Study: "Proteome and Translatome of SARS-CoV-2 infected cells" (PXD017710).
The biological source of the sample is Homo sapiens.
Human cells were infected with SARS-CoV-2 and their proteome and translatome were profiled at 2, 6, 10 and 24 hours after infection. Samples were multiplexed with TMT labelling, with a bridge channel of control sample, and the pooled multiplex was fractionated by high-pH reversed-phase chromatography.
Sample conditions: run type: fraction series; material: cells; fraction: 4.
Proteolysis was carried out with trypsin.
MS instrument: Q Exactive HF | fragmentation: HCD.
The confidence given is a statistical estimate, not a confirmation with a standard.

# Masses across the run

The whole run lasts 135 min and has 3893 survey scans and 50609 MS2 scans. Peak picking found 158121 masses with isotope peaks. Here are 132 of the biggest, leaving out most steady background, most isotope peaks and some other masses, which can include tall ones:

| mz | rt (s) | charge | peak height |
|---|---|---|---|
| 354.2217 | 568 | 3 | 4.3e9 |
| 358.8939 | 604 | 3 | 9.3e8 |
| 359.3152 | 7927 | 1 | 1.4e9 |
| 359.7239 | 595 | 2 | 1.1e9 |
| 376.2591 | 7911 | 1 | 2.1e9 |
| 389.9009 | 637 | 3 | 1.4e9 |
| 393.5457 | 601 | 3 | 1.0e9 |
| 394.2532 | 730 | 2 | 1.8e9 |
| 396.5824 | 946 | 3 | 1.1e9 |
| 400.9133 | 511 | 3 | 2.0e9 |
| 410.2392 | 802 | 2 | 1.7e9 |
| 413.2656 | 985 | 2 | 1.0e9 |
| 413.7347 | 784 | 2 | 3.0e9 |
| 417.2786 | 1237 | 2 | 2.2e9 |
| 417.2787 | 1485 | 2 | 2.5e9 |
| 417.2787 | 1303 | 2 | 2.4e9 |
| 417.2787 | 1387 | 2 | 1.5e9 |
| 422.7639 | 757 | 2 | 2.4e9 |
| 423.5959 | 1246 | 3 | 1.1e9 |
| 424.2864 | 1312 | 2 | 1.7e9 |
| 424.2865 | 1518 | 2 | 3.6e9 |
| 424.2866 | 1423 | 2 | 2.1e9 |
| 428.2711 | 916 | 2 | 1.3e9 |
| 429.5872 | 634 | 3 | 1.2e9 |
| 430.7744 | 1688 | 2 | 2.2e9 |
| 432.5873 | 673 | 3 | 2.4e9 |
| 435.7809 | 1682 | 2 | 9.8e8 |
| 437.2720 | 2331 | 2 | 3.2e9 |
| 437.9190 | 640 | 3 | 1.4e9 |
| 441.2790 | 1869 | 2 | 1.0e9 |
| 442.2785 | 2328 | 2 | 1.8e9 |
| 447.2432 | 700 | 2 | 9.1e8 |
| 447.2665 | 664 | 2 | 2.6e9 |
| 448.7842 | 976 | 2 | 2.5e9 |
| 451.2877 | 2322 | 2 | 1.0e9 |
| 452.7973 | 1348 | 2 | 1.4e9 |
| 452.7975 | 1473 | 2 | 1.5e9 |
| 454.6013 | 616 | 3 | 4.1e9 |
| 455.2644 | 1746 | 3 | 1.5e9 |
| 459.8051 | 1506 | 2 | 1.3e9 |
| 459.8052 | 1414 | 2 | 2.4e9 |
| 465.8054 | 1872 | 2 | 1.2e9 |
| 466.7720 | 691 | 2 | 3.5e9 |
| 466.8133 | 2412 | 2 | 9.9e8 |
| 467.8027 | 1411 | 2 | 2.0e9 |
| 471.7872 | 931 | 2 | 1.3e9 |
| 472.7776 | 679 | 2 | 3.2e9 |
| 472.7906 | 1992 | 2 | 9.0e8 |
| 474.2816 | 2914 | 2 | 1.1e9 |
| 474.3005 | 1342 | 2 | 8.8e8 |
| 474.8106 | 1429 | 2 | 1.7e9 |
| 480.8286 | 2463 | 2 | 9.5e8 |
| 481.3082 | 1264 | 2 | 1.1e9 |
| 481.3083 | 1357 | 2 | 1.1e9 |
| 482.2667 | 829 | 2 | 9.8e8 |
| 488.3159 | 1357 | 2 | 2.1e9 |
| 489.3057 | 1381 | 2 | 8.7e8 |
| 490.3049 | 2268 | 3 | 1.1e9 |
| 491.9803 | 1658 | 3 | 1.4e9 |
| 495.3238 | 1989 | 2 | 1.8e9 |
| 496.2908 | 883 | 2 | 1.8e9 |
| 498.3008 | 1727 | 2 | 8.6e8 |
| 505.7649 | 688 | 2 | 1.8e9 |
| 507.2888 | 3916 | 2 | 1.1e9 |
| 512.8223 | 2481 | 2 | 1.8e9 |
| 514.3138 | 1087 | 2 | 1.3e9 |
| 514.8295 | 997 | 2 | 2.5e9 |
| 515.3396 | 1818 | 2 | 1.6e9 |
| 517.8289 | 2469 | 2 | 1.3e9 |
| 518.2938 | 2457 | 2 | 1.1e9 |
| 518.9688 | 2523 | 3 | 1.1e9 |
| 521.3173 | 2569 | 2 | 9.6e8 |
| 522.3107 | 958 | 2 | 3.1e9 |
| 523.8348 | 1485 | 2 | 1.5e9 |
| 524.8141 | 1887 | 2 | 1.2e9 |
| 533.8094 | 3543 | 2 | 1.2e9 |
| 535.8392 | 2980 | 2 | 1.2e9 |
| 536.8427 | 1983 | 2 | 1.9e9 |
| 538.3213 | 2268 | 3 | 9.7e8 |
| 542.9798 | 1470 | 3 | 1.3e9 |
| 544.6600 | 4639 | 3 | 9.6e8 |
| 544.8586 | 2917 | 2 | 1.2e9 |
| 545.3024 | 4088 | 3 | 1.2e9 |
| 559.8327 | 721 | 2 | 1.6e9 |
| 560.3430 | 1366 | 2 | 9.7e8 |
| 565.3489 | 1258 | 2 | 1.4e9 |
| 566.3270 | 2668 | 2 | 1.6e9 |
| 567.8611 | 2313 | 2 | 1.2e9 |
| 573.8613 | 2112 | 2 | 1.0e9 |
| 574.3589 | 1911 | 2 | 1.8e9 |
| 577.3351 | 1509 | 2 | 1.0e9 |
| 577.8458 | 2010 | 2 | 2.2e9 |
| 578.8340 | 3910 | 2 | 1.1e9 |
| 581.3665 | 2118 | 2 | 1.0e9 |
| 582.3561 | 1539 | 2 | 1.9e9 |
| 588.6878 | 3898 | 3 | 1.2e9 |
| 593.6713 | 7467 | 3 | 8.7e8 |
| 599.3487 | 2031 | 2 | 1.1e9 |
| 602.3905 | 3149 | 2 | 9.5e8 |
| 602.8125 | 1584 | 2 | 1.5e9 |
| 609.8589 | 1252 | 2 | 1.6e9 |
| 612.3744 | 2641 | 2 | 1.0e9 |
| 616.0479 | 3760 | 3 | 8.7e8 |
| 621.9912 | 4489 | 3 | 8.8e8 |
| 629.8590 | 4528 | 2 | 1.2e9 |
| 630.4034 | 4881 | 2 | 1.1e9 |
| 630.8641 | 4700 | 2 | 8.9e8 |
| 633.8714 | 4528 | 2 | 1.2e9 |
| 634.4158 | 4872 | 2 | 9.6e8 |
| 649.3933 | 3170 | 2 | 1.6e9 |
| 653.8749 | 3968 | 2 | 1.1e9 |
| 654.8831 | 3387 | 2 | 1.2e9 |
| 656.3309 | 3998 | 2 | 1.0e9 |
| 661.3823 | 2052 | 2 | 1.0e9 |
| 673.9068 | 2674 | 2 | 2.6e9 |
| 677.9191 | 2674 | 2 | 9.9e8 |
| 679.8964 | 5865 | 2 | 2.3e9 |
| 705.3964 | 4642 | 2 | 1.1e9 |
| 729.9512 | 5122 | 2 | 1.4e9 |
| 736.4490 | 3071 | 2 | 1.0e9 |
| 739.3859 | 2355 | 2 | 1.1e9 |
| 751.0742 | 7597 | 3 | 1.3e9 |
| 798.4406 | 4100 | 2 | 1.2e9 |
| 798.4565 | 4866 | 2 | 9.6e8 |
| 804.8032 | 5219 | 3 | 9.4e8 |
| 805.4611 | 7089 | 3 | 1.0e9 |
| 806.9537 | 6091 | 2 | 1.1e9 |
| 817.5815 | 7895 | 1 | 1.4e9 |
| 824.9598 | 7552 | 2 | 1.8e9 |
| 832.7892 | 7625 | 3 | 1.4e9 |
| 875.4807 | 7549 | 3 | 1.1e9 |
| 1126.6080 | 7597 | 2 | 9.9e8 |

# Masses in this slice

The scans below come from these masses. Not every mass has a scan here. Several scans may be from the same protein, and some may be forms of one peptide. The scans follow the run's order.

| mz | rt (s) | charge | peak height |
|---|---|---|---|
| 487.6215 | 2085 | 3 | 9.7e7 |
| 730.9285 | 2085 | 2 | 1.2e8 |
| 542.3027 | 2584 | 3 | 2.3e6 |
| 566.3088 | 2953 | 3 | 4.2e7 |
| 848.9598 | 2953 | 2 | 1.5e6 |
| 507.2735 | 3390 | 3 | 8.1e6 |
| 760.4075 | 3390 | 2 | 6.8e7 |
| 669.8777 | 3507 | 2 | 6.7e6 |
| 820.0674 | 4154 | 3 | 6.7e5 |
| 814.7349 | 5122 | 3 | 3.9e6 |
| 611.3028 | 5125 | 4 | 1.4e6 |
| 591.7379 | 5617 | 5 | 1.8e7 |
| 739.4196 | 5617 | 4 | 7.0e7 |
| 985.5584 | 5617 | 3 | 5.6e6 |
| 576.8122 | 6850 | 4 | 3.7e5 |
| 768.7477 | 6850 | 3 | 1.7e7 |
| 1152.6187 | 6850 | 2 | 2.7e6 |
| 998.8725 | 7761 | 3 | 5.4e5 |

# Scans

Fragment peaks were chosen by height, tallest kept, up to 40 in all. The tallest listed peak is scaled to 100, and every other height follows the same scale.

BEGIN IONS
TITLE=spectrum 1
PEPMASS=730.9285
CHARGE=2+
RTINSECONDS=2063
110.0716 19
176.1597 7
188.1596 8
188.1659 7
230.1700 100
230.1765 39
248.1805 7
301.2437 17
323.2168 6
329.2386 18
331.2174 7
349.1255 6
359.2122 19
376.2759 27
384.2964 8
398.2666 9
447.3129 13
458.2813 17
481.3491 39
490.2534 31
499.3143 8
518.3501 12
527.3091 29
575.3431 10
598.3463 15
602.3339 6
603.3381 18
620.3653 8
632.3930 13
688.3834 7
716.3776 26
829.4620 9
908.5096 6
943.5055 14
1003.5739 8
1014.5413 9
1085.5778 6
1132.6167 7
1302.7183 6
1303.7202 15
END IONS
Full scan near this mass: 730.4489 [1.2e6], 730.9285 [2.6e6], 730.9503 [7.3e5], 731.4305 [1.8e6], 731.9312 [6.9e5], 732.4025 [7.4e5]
Ions assigned: 376.28 [y1 +K[+229.1629]]; 447.31 [y2 +A]; 518.35 [y3 +A]; 632.39 [y4 +N]; 1003.57 [y8]; 1132.62 [y9 +Q[+0.9840]]; 329.24 [b1 +[+229.1629]-V]; 458.28 [b2 +Q[+0.9840]]; 602.33 [b4 +SG]; 716.38 [b5 +N]; 829.46 [b6 +I]; 943.51 [b7 +N]; 1014.54 [b8 +A]; 1085.58 [b9 +A]; 301.24 [a1]; 688.38 [a5]; 230.17 [intact tag]
Proposed sequence: [+229.1629]-VQ[+0.9840]SGNINAAK[+229.1629]
P(correct): 99%
From: T-complex protein 1 subunit gamma (CCT3, P49368)

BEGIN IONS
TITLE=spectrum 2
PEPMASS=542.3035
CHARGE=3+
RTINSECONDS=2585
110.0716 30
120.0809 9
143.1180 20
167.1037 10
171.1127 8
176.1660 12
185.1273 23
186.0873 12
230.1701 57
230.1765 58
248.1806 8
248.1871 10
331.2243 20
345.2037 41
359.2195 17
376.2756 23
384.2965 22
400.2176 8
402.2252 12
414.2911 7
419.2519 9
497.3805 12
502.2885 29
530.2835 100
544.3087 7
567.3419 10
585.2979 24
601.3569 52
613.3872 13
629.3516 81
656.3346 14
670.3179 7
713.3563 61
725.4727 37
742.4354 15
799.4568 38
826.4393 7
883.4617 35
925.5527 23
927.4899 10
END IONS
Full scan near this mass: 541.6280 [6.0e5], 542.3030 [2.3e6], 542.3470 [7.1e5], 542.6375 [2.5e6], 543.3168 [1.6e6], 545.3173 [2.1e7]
Ions assigned: none made
Proposed sequence: none found

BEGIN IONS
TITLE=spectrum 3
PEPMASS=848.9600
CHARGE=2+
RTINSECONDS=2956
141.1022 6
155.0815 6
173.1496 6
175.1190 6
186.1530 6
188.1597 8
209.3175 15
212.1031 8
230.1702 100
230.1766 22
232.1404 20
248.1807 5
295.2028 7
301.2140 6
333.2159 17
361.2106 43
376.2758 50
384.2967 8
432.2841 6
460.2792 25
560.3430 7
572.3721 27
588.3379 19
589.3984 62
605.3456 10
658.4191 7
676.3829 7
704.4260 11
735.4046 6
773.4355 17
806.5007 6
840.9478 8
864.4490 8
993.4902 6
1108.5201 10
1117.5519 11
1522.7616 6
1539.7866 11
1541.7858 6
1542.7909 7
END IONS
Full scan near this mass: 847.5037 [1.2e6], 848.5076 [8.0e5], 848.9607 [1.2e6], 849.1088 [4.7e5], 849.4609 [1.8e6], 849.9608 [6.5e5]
Ions assigned: 376.28 [y1 +K[+229.1629]]; 589.40 [y3 +GR]; 704.43 [y4 +N[+0.9840]]; 361.21 [b1 +[+229.1629]-M]; 460.28 [b2 +V]; 588.34 [b3 +Q]; 735.40 [b4 +F]; 864.45 [b5 +E]; 993.49 [b6 +E]; 1108.52 [b7 +N[+0.9840]]; 572.37 [y3-NH3]; 333.22 [a1]; 432.28 [a2]; 560.34 [a3]; 230.17 [intact tag]
Proposed sequence: [+229.1629]-MVQFEEN[+0.9840]GRK[+229.1629]
P(correct): 99%
From: T-complex protein 1 subunit gamma (CCT3, P49368)

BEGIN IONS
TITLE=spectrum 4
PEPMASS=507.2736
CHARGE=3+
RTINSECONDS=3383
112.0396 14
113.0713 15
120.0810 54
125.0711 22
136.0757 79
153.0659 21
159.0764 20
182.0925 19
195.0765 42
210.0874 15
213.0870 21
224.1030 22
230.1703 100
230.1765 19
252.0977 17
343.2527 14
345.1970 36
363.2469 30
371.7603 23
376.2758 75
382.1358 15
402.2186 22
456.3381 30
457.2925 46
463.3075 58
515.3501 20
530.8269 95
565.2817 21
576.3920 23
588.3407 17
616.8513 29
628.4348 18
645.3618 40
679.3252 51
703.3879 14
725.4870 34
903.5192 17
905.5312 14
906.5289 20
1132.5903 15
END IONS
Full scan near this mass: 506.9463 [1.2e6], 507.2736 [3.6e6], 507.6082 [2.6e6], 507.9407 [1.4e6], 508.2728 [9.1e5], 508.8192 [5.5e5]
Ions assigned: 376.28 [y1 +K[+229.1629]]; 371.76 [y4^2+ +PLR]; 457.29 [y6^2+ +GN]; 530.83 [y7^2+ +F]; 588.34 [y8^2+ +D]; 616.85 [y9^2+ +G]; 645.36 [y10^2+ +G]; 515.35 [y2-NH3]; 628.43 [y3-NH3]; 725.49 [y4-NH3]; 363.25 [y4-NH3^2+]; 213.09 [b2-H2O]; 159.08 [internal TG]; 120.08 [imm F]; 230.17 [intact tag]
Proposed sequence: [+42.0106]-STGGDFGNPLRK[+229.1629]
P(correct): 99%
From: Ras-related protein Rab-6A (RAB6A, P20340)

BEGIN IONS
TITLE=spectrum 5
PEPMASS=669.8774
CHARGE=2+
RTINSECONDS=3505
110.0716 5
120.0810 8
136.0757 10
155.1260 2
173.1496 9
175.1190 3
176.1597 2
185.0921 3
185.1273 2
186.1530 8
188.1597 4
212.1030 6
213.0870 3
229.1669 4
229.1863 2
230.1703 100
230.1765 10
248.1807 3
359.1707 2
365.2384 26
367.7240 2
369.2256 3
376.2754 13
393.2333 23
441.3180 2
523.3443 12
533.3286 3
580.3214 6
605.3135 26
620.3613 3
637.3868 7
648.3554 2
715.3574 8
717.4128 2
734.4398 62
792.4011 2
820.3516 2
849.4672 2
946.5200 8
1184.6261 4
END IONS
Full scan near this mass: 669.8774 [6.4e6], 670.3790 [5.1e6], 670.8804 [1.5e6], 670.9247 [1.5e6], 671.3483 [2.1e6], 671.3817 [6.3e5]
Ions assigned: 376.28 [y1 +K[+229.1629]]; 523.34 [y2 +F]; 637.39 [y3 +N]; 734.44 [y4 +P]; 367.72 [y4^2+]; 849.47 [y5 +D]; 946.52 [y6 +P]; 393.23 [b1 +[+229.1629]-Y]; 605.31 [b3 +PD]; 620.36 [y3-NH3]; 717.41 [y4-NH3]; 365.24 [a1]; 185.09 [internal PD-CO]; 212.10 [internal PN]; 213.09 [internal PD]; 359.17 [internal PNF]; 120.08 [imm F]; 136.08 [imm Y]; 230.17 [intact tag]
Proposed sequence: [+229.1629]-YPDPNFK[+229.1629]
P(correct): 99%
From: DNA damage-binding protein 2 (DDB2, Q92466)

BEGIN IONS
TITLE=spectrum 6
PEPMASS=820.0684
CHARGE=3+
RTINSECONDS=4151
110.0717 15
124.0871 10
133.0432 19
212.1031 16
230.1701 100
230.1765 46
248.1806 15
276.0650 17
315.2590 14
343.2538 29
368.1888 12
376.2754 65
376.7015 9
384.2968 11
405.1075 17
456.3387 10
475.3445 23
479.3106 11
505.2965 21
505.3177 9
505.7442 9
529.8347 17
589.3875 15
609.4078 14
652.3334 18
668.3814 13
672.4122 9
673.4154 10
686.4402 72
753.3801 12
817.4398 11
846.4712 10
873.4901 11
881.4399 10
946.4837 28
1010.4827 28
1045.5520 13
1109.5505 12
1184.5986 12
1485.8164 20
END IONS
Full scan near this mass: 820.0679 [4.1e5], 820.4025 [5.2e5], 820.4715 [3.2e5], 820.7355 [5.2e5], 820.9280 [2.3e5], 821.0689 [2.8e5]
Ions assigned: 376.28 [y1 +K[+229.1629]]; 475.34 [y2 +V]; 589.39 [y3 +N]; 686.44 [y4 +P]; 846.47 [y5 +C[+57.0215]]; 505.30 [b2 +[+229.1629]-FQ]; 652.33 [b3 +M[+15.9949]]; 753.38 [b4 +T]; 881.44 [b5 +Q]; 1010.48 [b6 +E]; 1109.55 [b7 +V]; 817.44 [b5-CH4SO]; 946.48 [b6-CH4SO]; 1045.55 [b7-CH4SO]; 405.11 [internal C[+57.0215]DE]; 133.04 [imm C(cam)]; 230.17 [intact tag]
Proposed sequence: [+229.1629]-FQM[+15.9949]TQEVVC[+57.0215]DEC[+57.0215]PNVK[+229.1629]
P(correct): 99%
From: DnaJ homolog subfamily B member 11 (DNAJB11, Q9UBS4)

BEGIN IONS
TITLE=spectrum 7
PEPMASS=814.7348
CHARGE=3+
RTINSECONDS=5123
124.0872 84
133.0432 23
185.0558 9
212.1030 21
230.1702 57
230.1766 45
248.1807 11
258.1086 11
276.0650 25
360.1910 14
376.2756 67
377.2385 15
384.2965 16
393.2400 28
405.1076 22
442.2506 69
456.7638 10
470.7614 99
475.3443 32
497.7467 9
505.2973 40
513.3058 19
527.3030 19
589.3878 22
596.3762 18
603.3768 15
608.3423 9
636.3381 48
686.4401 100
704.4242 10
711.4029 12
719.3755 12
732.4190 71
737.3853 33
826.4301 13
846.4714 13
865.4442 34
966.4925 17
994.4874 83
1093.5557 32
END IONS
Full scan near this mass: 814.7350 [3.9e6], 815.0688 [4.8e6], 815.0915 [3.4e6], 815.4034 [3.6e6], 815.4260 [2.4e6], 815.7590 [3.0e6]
Compared with scan 6, this peptide measures about 16.00 Da lighter. The peaks in common include scan 6's b2, y1, y2, y3, y4 and y5. Shifted by that mass: scan 6's b3 to 636.34, b4 to 737.39, b5 to 865.44, b6 to 994.49, b7 to 1093.56.
Ions assigned: 376.28 [y1 +K[+229.1629]]; 475.34 [y2 +V]; 589.39 [y3 +N]; 686.44 [y4 +P]; 846.47 [y5 +C[+57.0215]]; 377.24 [b1 +[+229.1629]-F]; 505.30 [b2 +Q]; 636.34 [b3 +M]; 737.39 [b4 +T]; 865.44 [b5 +Q]; 994.49 [b6 +E]; 1093.56 [b7 +V]; 719.38 [b4-H2O]; 608.34 [a3]; 966.49 [a6]; 212.10 [internal PN]; 258.11 [internal QE]; 276.07 [internal C[+57.0215]D]; 405.11 [internal C[+57.0215]DE]; 133.04 [imm C(cam)]; 230.17 [intact tag]
Proposed sequence: [+229.1629]-FQMTQEVVC[+57.0215]DEC[+57.0215]PNVK[+229.1629]
P(correct): 99%
From: DnaJ homolog subfamily B member 11 (DNAJB11, Q9UBS4)

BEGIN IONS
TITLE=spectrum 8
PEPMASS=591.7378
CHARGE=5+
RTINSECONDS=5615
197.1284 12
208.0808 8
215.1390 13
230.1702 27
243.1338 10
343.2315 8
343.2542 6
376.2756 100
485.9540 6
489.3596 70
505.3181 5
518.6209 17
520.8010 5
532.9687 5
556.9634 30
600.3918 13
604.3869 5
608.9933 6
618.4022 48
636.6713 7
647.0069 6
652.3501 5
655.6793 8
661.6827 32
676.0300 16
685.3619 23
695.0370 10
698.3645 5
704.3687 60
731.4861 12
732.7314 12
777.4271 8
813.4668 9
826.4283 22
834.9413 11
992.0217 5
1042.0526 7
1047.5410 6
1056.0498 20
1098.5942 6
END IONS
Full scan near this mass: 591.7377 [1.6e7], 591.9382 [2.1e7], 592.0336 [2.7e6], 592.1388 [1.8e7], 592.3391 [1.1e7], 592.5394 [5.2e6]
Ions assigned: 376.28 [y1 +K[+229.1629]]; 489.36 [y2 +I]; 618.40 [y3 +E]; 731.49 [y4 +L]; 343.25 [b1 +[+229.1629]-I]; 343.23 [b4^2+ +VSR]; 520.80 [b7^2+ +PEE]; 777.43 [b11^2+]; 518.62 [b11^3+]; 834.94 [b12^2+ +D]; 556.96 [b12^3+]; 608.99 [b14^3+ +VG]; 992.02 [b16^2+ +TG]; 661.68 [b16^3+]; 685.36 [b17^3+ +A]; 1056.05 [b18^2+ +G]; 704.37 [b18^3+]; 600.39 [y3-H2O]; 826.43 [b12-NH3^2+]; 1047.54 [b18-NH3^2+]; 215.14 [internal EL-CO]; 243.13 [internal EL]; 230.17 [intact tag]
Proposed sequence: [+229.1629]-IVSRPEELREDDVGTGAGLLEIK[+229.1629]
P(correct): 99%
From: T-complex protein 1 subunit gamma (CCT3, P49368)

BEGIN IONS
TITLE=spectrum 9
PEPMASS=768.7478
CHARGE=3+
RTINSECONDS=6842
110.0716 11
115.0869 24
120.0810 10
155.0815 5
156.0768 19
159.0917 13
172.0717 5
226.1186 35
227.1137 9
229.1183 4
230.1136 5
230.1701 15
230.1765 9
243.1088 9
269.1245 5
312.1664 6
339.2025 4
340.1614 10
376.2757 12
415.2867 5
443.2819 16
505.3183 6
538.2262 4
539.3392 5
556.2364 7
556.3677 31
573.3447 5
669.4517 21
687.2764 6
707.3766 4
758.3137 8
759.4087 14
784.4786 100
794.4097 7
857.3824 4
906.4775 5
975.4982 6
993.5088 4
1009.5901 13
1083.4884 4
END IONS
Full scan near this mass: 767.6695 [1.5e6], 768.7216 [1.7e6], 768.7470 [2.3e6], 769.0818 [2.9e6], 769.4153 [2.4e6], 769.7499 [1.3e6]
Ions assigned: 156.08 [y1 +H]; 227.11 [y2 +A]; 1083.49 [y12]; 443.28 [b2 +[+229.1629]-NV]; 556.37 [b3 +L]; 669.45 [b4 +L]; 784.48 [b5 +D]; 1009.59 [b7 +PQ]; 539.34 [b3-NH3]; 415.29 [a2]; 155.08 [internal PG]; 172.07 [internal GGG]; 226.12 [internal PQ]; 229.12 [internal LD]; 243.11 [internal GGGA]; 269.12 [internal PGGG]; 339.20 [internal PQL]; 340.16 [internal PGGGA]; 110.07 [imm H]; 230.17 [intact tag]
Proposed sequence: [+229.1629]-NVLLDPQLVPGGGASEMAVAH
P(correct): 90%
From: T-complex protein 1 subunit gamma (CCT3, P49368)

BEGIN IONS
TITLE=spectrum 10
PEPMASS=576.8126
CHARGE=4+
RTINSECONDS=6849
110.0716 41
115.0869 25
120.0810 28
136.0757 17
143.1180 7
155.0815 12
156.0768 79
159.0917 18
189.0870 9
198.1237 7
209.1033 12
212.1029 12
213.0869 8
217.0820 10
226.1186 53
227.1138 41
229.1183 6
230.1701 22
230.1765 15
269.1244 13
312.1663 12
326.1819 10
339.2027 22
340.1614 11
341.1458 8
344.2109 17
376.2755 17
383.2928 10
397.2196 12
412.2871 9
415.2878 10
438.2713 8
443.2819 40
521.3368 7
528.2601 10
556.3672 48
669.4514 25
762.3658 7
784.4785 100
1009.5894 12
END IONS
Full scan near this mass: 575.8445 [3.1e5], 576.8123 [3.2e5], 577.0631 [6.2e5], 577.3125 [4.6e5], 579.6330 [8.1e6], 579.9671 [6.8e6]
Same neutral mass as scan 9, in a different charge state and at about the same time. Recurring here: that scan's b2, b3, b4, b5, b7, y1 and y2.
Ions assigned: 156.08 [y1 +H]; 227.11 [y2 +A]; 326.18 [y3 +V]; 397.22 [y4 +A]; 528.26 [y5 +M]; 344.21 [b1 +[+229.1629]-N]; 443.28 [b2 +V]; 556.37 [b3 +L]; 669.45 [b4 +L]; 784.48 [b5 +D]; 1009.59 [b7 +PQ]; 209.10 [y2-H2O]; 415.29 [a2]; 155.08 [internal PG]; 189.09 [internal SE-CO]; 198.12 [internal PQ-CO]; 212.10 [internal PGG]; 213.09 [internal DP]; 217.08 [internal SE]; 226.12 [internal PQ]; 229.12 [internal LD]; 269.12 [internal PGGG]; 339.20 [internal PQL]; 340.16 [internal PGGGA]; 341.15 [internal DPQ]; 438.27 [internal PQLV]; 110.07 [imm H]; 230.17 [intact tag]
Proposed sequence: [+229.1629]-NVLLDPQLVPGGGASEMAVAH
P(correct): 99%
From: T-complex protein 1 subunit gamma (CCT3, P49368)

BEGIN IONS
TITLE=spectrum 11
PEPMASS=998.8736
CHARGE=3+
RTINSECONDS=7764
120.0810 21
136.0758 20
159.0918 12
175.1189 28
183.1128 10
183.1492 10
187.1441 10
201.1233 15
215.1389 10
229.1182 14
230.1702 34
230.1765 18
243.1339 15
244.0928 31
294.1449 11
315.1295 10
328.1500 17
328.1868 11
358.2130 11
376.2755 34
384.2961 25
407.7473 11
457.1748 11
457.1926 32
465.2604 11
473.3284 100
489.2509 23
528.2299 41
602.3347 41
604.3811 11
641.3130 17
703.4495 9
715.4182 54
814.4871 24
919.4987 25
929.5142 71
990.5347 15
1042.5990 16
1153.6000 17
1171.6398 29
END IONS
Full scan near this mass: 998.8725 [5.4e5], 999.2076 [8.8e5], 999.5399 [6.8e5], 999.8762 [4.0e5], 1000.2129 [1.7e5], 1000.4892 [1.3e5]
Ions assigned: 175.12 [y1 +R]; 919.50 [y8]; 990.53 [y9 +A]; 1153.60 [y10 +Y]; 489.25 [b3 +[+229.1629]-GSD]; 602.33 [b4 +I]; 715.42 [b5 +I]; 814.49 [b6 +V]; 929.51 [b7 +D]; 1042.60 [b8 +L]; 1171.64 [b9 +E]; 183.11 [internal VT-H2O]; 187.14 [internal TL-CO]; 201.12 [internal VT]; 215.14 [internal TL]; 229.12 [internal DI]; 243.13 [internal LE]; 328.19 [internal IVD]; 120.08 [imm F]; 136.08 [imm Y]; 230.17 [intact tag]
Proposed sequence: [+229.1629]-GSDIIVDLEVTLEEVYAGNFVEVVR
P(correct): 90%
From: DnaJ homolog subfamily B member 11 (DNAJB11, Q9UBS4)

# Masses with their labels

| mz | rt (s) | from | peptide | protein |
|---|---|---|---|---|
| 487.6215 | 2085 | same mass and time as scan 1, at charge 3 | [+229.1629]-VQ[+0.9840]SGNINAAK[+229.1629] | CCT3 |
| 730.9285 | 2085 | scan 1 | [+229.1629]-VQ[+0.9840]SGNINAAK[+229.1629] | CCT3 |
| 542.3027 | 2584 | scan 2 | no label | - |
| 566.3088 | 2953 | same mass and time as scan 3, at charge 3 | [+229.1629]-MVQFEEN[+0.9840]GRK[+229.1629] | CCT3 |
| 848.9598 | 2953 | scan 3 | [+229.1629]-MVQFEEN[+0.9840]GRK[+229.1629] | CCT3 |
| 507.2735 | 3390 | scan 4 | [+42.0106]-STGGDFGNPLRK[+229.1629] | RAB6A |
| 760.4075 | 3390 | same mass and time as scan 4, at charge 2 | [+42.0106]-STGGDFGNPLRK[+229.1629] | RAB6A |
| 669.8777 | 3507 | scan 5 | [+229.1629]-YPDPNFK[+229.1629] | DDB2 |
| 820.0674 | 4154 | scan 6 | [+229.1629]-FQM[+15.9949]TQEVVC[+57.0215]DEC[+57.0215]PNVK[+229.1629] | DNAJB11 |
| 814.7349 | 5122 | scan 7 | [+229.1629]-FQMTQEVVC[+57.0215]DEC[+57.0215]PNVK[+229.1629] | DNAJB11 |
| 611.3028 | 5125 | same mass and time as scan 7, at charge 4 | [+229.1629]-FQMTQEVVC[+57.0215]DEC[+57.0215]PNVK[+229.1629] | DNAJB11 |
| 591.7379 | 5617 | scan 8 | [+229.1629]-IVSRPEELREDDVGTGAGLLEIK[+229.1629] | CCT3 |
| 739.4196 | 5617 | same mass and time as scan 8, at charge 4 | [+229.1629]-IVSRPEELREDDVGTGAGLLEIK[+229.1629] | CCT3 |
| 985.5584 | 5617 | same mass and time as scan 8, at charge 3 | [+229.1629]-IVSRPEELREDDVGTGAGLLEIK[+229.1629] | CCT3 |
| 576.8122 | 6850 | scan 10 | [+229.1629]-NVLLDPQLVPGGGASEMAVAH | CCT3 |
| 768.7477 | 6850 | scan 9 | [+229.1629]-NVLLDPQLVPGGGASEMAVAH | CCT3 |
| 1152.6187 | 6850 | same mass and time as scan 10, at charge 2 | [+229.1629]-NVLLDPQLVPGGGASEMAVAH | CCT3 |
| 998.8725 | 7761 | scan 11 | [+229.1629]-GSDIIVDLEVTLEEVYAGNFVEVVR | DNAJB11 |

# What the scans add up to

- Scans 1, 3, 8, 9 and 10: 4 peptides of T-complex protein 1 subunit gamma (CCT3, P49368). These scans cover residues 22-31, 182-191, 331-353 and 400-420 of its 545 residues.
- Scans 6, 7 and 11: 2 peptides of DnaJ homolog subfamily B member 11 (DNAJB11, Q9UBS4). These scans cover residues 131-155 and 185-200 of its 358 residues.